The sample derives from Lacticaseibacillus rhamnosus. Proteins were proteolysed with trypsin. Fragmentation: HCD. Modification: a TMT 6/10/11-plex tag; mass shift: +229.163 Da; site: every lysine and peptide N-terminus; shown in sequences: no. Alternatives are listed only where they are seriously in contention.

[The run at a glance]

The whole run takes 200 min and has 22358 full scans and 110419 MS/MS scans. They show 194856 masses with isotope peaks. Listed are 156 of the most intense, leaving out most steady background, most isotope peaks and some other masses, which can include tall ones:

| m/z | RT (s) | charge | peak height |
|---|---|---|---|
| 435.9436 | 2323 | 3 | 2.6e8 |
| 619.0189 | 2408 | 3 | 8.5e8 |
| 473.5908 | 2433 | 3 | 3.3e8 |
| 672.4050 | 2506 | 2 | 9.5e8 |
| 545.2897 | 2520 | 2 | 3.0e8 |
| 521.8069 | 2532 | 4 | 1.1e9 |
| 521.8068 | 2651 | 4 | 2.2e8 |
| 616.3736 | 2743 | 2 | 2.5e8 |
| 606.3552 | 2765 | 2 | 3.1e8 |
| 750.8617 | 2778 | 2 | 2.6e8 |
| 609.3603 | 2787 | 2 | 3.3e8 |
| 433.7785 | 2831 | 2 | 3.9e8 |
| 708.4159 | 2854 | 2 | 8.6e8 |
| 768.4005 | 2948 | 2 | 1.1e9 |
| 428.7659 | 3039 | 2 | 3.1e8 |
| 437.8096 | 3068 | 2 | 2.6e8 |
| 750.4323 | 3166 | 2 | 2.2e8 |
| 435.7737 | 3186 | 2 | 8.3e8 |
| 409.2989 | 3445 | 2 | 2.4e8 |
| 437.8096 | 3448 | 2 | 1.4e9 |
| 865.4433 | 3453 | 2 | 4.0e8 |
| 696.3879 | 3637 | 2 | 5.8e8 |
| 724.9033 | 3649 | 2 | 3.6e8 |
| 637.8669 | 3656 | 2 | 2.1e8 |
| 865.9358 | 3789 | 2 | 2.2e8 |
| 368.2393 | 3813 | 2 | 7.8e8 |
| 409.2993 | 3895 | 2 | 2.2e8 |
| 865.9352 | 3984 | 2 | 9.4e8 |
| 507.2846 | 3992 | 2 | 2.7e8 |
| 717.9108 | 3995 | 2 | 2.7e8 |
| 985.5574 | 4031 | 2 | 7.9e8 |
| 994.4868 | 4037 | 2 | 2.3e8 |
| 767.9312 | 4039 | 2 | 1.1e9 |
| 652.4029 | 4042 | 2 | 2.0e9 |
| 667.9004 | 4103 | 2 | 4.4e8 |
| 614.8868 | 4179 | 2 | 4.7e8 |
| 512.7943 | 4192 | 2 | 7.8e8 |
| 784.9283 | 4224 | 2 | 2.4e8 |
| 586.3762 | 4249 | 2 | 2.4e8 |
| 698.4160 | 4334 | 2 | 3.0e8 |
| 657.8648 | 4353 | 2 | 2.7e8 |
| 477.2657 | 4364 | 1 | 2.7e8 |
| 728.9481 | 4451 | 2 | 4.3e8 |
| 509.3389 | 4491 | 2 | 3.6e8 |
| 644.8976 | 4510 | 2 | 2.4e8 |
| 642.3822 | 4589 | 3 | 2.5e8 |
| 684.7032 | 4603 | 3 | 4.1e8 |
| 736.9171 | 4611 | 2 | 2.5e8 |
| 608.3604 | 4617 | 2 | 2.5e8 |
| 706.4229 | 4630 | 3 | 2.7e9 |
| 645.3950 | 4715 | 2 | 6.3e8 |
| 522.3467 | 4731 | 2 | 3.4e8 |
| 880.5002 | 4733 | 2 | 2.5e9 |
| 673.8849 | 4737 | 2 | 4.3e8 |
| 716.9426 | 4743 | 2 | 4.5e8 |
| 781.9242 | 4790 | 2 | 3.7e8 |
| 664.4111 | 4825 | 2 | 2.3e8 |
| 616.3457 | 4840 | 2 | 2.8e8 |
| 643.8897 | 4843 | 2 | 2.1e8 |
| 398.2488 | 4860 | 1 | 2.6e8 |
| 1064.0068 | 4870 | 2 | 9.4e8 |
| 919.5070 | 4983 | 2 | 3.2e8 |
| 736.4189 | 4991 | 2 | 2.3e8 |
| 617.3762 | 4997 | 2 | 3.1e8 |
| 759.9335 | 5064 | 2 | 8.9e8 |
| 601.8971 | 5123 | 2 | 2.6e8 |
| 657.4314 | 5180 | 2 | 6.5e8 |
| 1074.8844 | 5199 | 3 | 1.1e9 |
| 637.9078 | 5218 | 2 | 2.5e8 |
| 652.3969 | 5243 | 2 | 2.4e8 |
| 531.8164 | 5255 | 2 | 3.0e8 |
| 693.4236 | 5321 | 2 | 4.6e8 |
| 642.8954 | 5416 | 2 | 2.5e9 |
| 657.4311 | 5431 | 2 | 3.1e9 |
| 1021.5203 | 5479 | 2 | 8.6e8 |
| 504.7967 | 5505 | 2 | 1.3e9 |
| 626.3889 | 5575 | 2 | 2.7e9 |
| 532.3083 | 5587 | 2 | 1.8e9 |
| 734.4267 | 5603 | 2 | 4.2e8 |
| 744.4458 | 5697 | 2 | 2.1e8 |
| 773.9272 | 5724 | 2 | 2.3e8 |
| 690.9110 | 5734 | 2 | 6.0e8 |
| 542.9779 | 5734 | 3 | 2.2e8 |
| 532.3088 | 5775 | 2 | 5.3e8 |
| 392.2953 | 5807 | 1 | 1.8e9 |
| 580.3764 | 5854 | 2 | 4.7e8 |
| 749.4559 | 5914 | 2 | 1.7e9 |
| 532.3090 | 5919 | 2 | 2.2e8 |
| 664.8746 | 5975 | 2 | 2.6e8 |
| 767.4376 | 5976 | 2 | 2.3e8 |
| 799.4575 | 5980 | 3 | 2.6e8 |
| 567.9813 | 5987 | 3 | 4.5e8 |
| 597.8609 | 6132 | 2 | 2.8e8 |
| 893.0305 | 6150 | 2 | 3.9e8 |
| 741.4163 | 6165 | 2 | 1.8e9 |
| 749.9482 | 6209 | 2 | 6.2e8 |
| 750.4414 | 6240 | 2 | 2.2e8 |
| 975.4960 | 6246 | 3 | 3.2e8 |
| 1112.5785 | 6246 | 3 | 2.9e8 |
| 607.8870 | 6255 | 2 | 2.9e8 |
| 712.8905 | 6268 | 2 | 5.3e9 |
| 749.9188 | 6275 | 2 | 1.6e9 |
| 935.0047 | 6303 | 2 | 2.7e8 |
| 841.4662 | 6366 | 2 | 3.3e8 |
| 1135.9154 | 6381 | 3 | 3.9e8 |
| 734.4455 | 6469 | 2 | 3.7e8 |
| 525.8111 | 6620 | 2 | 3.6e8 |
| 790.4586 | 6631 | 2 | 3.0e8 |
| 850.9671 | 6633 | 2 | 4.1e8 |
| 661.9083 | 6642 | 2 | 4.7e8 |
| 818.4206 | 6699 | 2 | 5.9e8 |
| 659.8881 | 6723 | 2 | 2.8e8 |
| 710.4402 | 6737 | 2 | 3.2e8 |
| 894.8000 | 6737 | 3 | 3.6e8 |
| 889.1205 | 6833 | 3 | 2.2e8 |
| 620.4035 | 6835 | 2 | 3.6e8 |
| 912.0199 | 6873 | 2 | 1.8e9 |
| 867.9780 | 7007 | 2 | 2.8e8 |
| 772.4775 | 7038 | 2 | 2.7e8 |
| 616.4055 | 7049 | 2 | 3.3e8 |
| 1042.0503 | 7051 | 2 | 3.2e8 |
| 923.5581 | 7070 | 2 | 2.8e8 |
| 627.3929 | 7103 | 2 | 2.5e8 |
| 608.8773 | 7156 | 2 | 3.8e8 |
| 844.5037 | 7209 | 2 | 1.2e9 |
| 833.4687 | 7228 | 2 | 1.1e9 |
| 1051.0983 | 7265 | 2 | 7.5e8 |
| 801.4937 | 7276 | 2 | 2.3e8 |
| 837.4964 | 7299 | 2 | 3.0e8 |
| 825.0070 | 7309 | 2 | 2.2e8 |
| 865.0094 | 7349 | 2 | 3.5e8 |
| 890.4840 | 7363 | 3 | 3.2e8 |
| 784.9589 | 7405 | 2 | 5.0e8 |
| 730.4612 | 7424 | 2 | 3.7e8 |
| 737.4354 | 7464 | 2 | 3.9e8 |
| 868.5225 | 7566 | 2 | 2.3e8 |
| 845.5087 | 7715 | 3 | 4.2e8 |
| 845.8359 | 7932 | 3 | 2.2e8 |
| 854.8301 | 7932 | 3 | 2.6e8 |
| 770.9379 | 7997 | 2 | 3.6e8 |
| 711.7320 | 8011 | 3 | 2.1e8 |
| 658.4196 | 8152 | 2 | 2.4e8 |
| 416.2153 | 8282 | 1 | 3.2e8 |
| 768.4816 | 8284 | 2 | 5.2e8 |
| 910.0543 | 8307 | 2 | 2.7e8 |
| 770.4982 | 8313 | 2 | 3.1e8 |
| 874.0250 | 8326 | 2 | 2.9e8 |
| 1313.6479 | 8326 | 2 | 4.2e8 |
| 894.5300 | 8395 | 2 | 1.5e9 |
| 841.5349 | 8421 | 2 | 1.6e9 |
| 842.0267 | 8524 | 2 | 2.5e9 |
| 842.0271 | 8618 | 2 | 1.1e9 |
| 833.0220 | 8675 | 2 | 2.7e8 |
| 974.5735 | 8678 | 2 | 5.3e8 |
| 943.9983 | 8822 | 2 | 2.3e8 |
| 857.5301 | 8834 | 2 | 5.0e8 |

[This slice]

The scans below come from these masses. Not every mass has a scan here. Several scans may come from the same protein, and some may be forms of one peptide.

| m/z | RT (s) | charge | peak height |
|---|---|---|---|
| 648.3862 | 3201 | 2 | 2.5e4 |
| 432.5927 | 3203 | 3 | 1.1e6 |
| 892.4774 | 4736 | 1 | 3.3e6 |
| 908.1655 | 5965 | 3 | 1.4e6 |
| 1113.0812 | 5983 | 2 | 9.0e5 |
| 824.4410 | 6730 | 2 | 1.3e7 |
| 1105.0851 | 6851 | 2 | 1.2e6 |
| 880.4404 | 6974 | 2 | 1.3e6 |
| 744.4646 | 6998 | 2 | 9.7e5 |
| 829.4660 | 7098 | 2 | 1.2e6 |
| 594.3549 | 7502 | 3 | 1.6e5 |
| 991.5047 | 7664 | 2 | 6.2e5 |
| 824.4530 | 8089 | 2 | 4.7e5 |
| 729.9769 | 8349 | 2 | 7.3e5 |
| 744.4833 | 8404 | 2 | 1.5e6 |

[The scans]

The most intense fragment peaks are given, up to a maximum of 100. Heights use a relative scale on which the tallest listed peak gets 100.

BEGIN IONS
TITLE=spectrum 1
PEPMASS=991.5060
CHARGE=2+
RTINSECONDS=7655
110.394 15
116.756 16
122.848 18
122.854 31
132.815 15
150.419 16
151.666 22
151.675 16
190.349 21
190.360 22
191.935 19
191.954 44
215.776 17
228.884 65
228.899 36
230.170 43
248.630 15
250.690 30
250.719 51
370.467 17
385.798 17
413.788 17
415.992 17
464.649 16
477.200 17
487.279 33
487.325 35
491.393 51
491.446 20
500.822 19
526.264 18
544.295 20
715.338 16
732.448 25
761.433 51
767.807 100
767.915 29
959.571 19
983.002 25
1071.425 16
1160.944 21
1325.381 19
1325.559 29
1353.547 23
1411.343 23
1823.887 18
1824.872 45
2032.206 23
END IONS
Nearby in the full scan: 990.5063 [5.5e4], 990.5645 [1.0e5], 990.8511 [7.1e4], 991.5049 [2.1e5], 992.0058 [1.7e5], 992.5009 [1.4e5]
Potential peptides: none found

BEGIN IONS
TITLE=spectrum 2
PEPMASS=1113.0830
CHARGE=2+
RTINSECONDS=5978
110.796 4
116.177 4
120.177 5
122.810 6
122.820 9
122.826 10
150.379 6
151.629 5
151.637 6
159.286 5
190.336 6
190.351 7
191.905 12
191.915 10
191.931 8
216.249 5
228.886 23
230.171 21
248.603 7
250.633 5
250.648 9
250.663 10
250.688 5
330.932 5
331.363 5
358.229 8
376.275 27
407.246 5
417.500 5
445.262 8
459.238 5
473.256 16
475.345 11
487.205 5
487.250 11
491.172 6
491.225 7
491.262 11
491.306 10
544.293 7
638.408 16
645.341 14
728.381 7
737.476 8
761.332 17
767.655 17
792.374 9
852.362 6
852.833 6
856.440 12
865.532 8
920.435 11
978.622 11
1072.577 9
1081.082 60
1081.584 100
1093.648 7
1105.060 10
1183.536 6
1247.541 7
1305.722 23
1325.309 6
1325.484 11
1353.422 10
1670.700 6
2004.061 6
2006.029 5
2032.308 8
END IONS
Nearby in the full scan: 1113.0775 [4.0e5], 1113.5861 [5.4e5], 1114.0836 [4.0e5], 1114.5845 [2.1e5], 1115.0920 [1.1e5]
Potential peptides: {"QDATM[Oxidation]QPDDLQVYVK": "99%"}
Marked peaks: 230.171 [tag ion], 358.229 [b1], 376.275 [y1], 445.262 [a2], 473.256 [b2], 475.345 [y2], 544.293 [b3], 638.408 [y3], 645.341 [b4], 728.381 [b5-CH4SO], 737.476 [y4], 792.374 [b5], 856.440 [b6-CH4SO], 865.532 [y5], 920.435 [b6], 978.622 [y6], 1081.082 [parent-CH4SO^2], 1081.584 [parent-CH4SO^2+i], 1093.648 [y7], 1183.536 [b9-CH4SO], 1247.541 [b9], 1305.722 [y9]

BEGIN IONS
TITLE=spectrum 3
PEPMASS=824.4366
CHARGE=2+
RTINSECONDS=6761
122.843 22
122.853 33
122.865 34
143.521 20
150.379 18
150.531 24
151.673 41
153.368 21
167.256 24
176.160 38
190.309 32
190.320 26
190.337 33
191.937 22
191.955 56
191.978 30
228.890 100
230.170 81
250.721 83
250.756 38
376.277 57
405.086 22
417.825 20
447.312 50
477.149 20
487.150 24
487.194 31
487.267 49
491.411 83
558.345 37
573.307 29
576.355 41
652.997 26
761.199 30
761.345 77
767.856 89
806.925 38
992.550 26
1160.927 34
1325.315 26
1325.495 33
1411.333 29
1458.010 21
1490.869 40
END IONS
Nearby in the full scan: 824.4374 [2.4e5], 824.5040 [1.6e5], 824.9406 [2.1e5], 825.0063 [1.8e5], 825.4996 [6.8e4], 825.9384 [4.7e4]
Potential peptides: not identified

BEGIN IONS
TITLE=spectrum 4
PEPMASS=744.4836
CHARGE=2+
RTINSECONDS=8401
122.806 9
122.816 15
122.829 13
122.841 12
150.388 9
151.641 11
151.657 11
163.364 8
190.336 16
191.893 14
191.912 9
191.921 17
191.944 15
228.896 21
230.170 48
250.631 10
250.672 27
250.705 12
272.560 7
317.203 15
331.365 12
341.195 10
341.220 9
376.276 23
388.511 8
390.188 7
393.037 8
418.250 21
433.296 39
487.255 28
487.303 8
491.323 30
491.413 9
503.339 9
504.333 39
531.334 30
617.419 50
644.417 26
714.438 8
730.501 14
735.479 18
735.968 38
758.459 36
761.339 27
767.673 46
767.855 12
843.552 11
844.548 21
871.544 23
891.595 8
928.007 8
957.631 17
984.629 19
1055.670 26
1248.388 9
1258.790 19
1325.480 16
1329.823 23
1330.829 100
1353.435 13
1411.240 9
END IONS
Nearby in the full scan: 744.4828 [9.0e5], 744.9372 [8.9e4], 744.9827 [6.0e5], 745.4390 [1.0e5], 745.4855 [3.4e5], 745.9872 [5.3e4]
Potential peptides: {"STLLNIIAGK": "99%"}
Marked peaks: 230.170 [tag ion], 317.203 [b1], 341.220 [internal-LLN], 376.276 [y1], 418.250 [b2], 433.296 [y2], 487.303 [y3-NH3], 503.339 [a3], 504.333 [y3], 531.334 [b3], 617.419 [y4], 644.417 [b4], 730.501 [y5], 735.479 [parent-H2O^2], 735.968 [parent-NH3^2], 758.459 [b5], 843.552 [a6], 844.548 [y6], 871.544 [b6], 957.631 [y7], 984.629 [b7], 1055.670 [b8]

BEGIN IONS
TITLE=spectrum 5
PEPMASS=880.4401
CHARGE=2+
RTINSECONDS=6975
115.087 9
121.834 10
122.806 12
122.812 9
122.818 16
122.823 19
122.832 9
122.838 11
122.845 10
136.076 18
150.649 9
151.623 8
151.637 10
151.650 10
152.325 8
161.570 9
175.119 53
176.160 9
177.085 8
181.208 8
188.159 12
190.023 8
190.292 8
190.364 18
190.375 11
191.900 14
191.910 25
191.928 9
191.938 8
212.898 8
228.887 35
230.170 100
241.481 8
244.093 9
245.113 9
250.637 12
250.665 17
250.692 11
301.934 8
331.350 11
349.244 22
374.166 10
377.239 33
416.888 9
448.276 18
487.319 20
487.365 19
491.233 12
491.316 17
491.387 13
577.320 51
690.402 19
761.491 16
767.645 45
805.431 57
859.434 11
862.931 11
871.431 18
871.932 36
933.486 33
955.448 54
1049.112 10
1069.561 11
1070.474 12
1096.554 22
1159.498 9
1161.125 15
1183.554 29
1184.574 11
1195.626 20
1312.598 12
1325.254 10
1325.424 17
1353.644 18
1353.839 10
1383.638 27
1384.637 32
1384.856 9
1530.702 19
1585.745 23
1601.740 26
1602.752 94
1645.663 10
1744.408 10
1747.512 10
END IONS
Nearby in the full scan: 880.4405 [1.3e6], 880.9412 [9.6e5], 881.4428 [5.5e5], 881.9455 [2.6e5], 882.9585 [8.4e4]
Potential peptides: {"FAELDQYVSSSER": "99%"}
Marked peaks: 136.076 [immonium Y], 175.119 [y1], 230.170 [tag ion], 349.244 [a1], 374.166 [y3-NH3], 377.239 [b1], 448.276 [b2], 577.320 [b3], 690.402 [b4], 805.431 [b5], 871.431 [parent-H2O^2], 871.932 [parent-NH3^2], 933.486 [b6], 955.448 [y8], 1070.474 [y9], 1096.554 [b7], 1183.554 [y10], 1195.626 [b8], 1312.598 [y11], 1383.638 [y12], 1384.637 [y12+i], 1585.745 [b12]

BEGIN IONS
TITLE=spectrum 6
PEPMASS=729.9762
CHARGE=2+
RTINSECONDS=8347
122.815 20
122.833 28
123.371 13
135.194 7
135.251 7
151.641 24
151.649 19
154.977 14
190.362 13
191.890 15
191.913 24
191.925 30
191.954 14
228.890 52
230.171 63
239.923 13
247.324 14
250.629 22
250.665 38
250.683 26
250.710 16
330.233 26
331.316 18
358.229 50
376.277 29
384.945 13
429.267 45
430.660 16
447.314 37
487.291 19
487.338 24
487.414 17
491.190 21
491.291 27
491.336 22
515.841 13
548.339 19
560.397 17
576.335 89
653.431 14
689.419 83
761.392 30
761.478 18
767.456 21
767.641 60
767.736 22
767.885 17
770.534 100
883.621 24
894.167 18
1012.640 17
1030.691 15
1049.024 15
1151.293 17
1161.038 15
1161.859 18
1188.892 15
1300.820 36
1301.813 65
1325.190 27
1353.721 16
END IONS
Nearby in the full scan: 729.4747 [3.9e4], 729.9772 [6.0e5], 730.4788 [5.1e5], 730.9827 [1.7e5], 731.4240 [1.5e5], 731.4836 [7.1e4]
Potential peptides: {"QAFLPLLAK": "99%"}
Marked peaks: 230.171 [tag ion], 330.233 [a1], 358.229 [b1], 376.277 [y1], 429.267 [b2], 447.314 [y2], 548.339 [a3], 560.397 [y3], 576.335 [b3], 689.419 [b4], 770.534 [y5], 883.621 [y6], 1012.640 [b7], 1030.691 [y7]

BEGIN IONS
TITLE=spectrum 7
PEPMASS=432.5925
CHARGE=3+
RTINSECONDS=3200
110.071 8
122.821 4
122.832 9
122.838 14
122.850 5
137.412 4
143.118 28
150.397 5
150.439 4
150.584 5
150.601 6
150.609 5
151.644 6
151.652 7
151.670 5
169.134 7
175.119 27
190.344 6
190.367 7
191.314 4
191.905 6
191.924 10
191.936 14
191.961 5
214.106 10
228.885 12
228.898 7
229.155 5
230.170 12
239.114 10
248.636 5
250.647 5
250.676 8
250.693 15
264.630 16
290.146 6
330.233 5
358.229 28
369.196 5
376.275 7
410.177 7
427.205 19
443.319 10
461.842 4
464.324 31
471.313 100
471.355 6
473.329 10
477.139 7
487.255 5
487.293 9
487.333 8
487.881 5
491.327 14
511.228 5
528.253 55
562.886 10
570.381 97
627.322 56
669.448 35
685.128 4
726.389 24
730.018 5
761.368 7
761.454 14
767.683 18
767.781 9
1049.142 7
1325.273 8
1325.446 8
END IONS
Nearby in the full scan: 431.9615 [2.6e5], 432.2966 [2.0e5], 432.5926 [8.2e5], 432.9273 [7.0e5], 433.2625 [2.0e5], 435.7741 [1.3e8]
Potential peptides: {"GALVVVTHDR": "99%"}
Marked peaks: 110.071 [immonium H], 175.119 [y1], 214.106 [y3^2], 230.170 [tag ion], 239.114 [internal-TH], 264.630 [y4^2], 290.146 [y2], 330.233 [a2], 358.229 [b2], 410.177 [y3-NH3], 427.205 [y3], 443.319 [a3], 471.313 [b3], 511.228 [y4-NH3], 528.253 [y4], 570.381 [b4], 627.322 [y5], 669.448 [b5], 726.389 [y6]

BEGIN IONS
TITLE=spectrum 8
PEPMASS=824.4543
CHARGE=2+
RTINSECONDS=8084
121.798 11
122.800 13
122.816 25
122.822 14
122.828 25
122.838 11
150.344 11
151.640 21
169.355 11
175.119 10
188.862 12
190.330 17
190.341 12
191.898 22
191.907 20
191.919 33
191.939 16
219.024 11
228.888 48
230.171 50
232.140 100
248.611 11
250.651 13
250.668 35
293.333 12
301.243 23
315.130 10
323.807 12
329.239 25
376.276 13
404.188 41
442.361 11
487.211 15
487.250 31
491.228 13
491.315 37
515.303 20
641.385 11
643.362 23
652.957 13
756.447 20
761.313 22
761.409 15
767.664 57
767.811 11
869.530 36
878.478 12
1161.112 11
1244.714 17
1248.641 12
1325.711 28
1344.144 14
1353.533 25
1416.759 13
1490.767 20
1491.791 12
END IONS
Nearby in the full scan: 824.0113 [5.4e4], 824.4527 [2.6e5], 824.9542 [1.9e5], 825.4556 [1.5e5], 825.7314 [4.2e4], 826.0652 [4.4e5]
Potential peptides: {"VADQLLIFDGN[Deamidated]GR": "99%"}
Marked peaks: 175.119 [y1], 230.171 [tag ion], 232.140 [y2], 301.243 [a1], 315.130 [internal-ADQ], 329.239 [b1], 404.188 [y4], 515.303 [b3], 643.362 [b4], 756.447 [b5], 869.530 [b6], 1244.714 [b9], 1416.759 [b11]

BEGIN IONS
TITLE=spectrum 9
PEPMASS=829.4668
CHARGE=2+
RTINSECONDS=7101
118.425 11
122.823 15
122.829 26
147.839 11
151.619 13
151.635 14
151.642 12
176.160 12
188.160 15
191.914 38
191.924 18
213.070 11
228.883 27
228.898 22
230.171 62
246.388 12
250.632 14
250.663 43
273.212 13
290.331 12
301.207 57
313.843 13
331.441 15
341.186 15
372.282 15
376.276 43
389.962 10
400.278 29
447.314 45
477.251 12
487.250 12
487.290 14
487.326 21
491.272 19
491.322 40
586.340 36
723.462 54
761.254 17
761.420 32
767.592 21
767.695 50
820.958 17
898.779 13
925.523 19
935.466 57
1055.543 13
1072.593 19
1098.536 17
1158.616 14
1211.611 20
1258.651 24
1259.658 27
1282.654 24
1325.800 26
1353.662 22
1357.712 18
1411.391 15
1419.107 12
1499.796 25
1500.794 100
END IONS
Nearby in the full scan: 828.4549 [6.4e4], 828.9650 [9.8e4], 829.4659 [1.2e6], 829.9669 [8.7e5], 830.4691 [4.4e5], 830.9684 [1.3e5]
Potential peptides: {"AVGEFSDYLAK": "99%"}
Marked peaks: 230.171 [tag ion], 273.212 [a1], 301.207 [b1], 372.282 [a2], 376.276 [y1], 400.278 [b2], 447.314 [y2], 586.340 [b4], 723.462 [y4], 820.958 [parent-NH3^2], 925.523 [y6], 935.466 [b7], 1072.593 [y7], 1098.536 [b8], 1211.611 [b9], 1258.651 [y9], 1259.658 [y9+i], 1282.654 [b10], 1357.712 [y10]

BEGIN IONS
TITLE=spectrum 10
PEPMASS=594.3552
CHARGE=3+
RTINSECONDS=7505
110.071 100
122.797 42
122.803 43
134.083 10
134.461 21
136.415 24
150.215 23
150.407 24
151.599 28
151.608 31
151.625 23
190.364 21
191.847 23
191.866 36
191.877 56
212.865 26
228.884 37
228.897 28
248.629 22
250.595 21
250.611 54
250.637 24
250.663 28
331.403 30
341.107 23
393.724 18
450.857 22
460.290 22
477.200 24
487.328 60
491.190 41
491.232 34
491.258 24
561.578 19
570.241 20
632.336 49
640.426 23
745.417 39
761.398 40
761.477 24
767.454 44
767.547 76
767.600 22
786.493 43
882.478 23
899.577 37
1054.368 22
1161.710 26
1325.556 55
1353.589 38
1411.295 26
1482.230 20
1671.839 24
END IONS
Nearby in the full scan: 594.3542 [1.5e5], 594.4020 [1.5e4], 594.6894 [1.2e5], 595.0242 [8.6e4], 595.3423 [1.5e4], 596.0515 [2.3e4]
Potential peptides: {"TILTQLHIGDLTAR": "90%"}
Marked peaks: 110.071 [immonium H], 460.290 [y4], 632.336 [y6], 640.426 [b4-H2O], 745.417 [y7], 786.493 [b5], 882.478 [y8], 899.577 [b6]

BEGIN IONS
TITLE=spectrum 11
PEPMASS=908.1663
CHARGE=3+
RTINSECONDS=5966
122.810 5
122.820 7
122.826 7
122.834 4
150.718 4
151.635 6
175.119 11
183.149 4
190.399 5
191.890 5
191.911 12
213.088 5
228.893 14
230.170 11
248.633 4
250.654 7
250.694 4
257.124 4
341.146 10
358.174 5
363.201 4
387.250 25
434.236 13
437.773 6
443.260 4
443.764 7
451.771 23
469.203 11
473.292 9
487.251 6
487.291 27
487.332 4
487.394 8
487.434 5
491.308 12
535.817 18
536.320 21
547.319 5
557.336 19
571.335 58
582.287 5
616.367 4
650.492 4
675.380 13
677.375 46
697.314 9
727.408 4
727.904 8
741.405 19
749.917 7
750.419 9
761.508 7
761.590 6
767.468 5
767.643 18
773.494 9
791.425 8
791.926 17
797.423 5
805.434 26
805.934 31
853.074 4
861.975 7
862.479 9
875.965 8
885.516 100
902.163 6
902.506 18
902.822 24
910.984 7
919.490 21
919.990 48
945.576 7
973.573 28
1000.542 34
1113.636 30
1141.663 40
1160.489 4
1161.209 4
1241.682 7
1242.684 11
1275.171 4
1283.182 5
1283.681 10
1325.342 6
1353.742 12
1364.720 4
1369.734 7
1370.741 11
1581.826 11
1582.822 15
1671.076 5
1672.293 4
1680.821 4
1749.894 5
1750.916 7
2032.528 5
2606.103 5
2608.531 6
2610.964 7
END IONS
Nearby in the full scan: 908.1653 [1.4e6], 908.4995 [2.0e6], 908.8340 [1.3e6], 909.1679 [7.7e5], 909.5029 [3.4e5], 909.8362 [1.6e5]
Potential peptides: {"AKDEAPAPDQQLDPIQIASTR": "99%"}
Marked peaks: 175.119 [y1], 213.088 [internal-PD], 230.170 [tag ion], 257.124 [internal-QQ], 341.146 [internal-PDQ], 363.201 [y3], 387.250 [b3^2], 434.236 [y4], 443.260 [y8^2], 451.771 [b4^2], 469.203 [internal-PDQQ], 473.292 [internal-KD], 487.291 [b5^2], 535.817 [b6^2], 536.320 [b6^2+i], 547.319 [y5], 571.335 [b7^2], 582.287 [internal-PDQQL], 675.380 [y6], 677.375 [b9^2], 697.314 [internal-PDQQLD], 741.405 [b10^2], 773.494 [b3], 805.434 [b11^2], 805.934 [b11^2+i], 861.975 [b12^2], 862.479 [b12^2+i], 885.516 [y8], 902.163 [parent-H2O^3], 910.984 [y17^2], 919.490 [b13^2], 945.576 [a5], 973.573 [b5], 1000.542 [y9], 1113.636 [y10], 1141.663 [b7], 1241.682 [y11], 1353.742 [b9], 1369.734 [y12], 1370.741 [y12+i], 1581.826 [y14], 1582.822 [y14+i]

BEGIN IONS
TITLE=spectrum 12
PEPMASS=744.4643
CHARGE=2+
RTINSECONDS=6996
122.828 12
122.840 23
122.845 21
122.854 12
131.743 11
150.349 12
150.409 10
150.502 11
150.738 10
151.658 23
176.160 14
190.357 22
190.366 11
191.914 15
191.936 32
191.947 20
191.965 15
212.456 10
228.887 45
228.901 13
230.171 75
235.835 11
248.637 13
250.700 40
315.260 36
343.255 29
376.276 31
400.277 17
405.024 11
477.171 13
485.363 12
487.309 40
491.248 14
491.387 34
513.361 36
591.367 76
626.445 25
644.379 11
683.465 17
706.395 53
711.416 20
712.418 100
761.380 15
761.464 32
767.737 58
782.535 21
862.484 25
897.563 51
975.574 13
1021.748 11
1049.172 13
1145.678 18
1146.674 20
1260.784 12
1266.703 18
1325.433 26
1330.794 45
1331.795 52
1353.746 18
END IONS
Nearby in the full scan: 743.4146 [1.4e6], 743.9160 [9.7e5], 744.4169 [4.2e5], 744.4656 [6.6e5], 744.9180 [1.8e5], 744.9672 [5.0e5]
Potential peptides: {"IGLIGVN[Deamidated]GTGK": "99%"}
Marked peaks: 230.171 [tag ion], 315.260 [a1], 343.255 [b1], 376.276 [y1], 400.277 [b2], 485.363 [a3], 513.361 [b3], 591.367 [y4], 626.445 [b4], 683.465 [b5], 706.395 [y5], 782.535 [b6], 862.484 [y7], 897.563 [b7], 975.574 [y8], 1145.678 [y10], 1146.674 [y10+i]

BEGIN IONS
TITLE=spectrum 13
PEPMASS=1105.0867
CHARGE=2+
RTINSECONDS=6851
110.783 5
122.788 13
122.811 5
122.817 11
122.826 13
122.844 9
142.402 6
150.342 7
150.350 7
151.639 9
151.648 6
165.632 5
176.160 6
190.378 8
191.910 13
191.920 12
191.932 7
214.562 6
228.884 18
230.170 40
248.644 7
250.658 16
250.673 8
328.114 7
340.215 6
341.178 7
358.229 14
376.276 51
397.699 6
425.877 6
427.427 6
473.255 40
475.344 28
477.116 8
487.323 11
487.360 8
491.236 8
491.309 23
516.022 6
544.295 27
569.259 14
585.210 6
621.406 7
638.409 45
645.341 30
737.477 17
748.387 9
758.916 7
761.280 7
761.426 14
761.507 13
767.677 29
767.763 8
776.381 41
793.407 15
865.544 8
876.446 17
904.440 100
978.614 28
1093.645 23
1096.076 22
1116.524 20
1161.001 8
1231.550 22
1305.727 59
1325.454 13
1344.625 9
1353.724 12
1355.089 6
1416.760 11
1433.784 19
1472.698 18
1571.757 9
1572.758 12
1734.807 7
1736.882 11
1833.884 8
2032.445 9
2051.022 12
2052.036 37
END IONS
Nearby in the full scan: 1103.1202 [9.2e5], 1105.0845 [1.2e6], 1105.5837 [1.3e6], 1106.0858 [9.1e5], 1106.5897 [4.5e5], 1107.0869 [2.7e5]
Compared with scan 2, the neutral mass is about 15.99 Da lighter. The peaks in common include scan 2's b4, y1, y2, y3, y4, y6, y7 and y9. Moved by the same mass: that scan's b5 to 776.381, b6 to 904.440, b9 to 1231.550.
Potential peptides: {"QDATMQPDDLQVYVK": "99%"}
Marked peaks: 230.170 [tag ion], 328.114 [internal-PDD], 358.229 [b1], 376.276 [y1], 473.255 [b2], 475.344 [y2], 544.295 [b3], 569.259 [internal-PDDLQ], 638.409 [y3], 645.341 [b4], 737.477 [y4], 748.387 [a5], 776.381 [b5], 876.446 [a6], 904.440 [b6], 978.614 [y6], 1093.645 [y7], 1096.076 [parent-H2O^2], 1116.524 [b8], 1231.550 [b9], 1305.727 [y9], 1344.625 [b10], 1416.760 [y10-NH3], 1433.784 [y10], 1472.698 [b11], 1571.757 [b12], 1572.758 [b12+i], 1734.807 [b13], 1833.884 [b14]

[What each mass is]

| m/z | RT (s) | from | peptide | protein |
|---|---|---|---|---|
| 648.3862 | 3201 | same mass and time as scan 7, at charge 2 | GALVVVTHDR | ABC transporter ATP-binding protein (A0A508Z2Q6) |
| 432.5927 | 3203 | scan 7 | GALVVVTHDR | ABC transporter ATP-binding protein (A0A508Z2Q6) |
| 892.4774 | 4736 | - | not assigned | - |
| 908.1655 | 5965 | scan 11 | AKDEAPAPDQQLDPIQIASTR | ABC transporter ATP-binding protein (A0A508Z2Q6) |
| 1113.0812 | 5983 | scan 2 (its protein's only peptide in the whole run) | QDATM[Oxidation]QPDDLQVYVK | LytTR family transcriptional regulator (A0AAP8IZ59) (rests on one peptide) |
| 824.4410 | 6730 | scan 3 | not assigned | - |
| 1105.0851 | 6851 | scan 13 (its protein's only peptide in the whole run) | QDATMQPDDLQVYVK | LytTR family transcriptional regulator (A0AAP8IZ59) (rests on one peptide) |
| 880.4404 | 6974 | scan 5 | FAELDQYVSSSER | ABC transporter ATP-binding protein (A0A508Z2Q6) |
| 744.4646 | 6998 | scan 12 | IGLIGVN[Deamidated]GTGK | ABC transporter ATP-binding protein (A0A508Z2Q6) |
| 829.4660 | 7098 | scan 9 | AVGEFSDYLAK | ABC transporter ATP-binding protein (A0A508Z2Q6) |
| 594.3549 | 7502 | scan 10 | TILTQLHIGDLTAR | ABC transporter ATP-binding protein (A0A508Z2Q6) |
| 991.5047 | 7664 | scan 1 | not assigned | - |
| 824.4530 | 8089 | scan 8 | VADQLLIFDGN[Deamidated]GR | ABC transporter ATP-binding protein (A0A508Z2Q6) |
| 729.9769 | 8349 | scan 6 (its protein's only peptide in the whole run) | QAFLPLLAK | Polyprenyl synthetase family protein (A0A853J5X0) (rests on one peptide) |
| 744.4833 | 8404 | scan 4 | STLLNIIAGK | ABC transporter ATP-binding protein (A0A508Z2Q6) |

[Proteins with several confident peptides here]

- Scans 4, 5, 7, 8, 9, 10, 11 and 12: 8 peptides of ABC transporter ATP-binding protein (E6L36_07745, A0A508Z2Q6). These scans cover residues 32-42, 142-155, 206-215, 296-316, 361-370, 506-518, 522-532 and 625-637 of its 637 residues.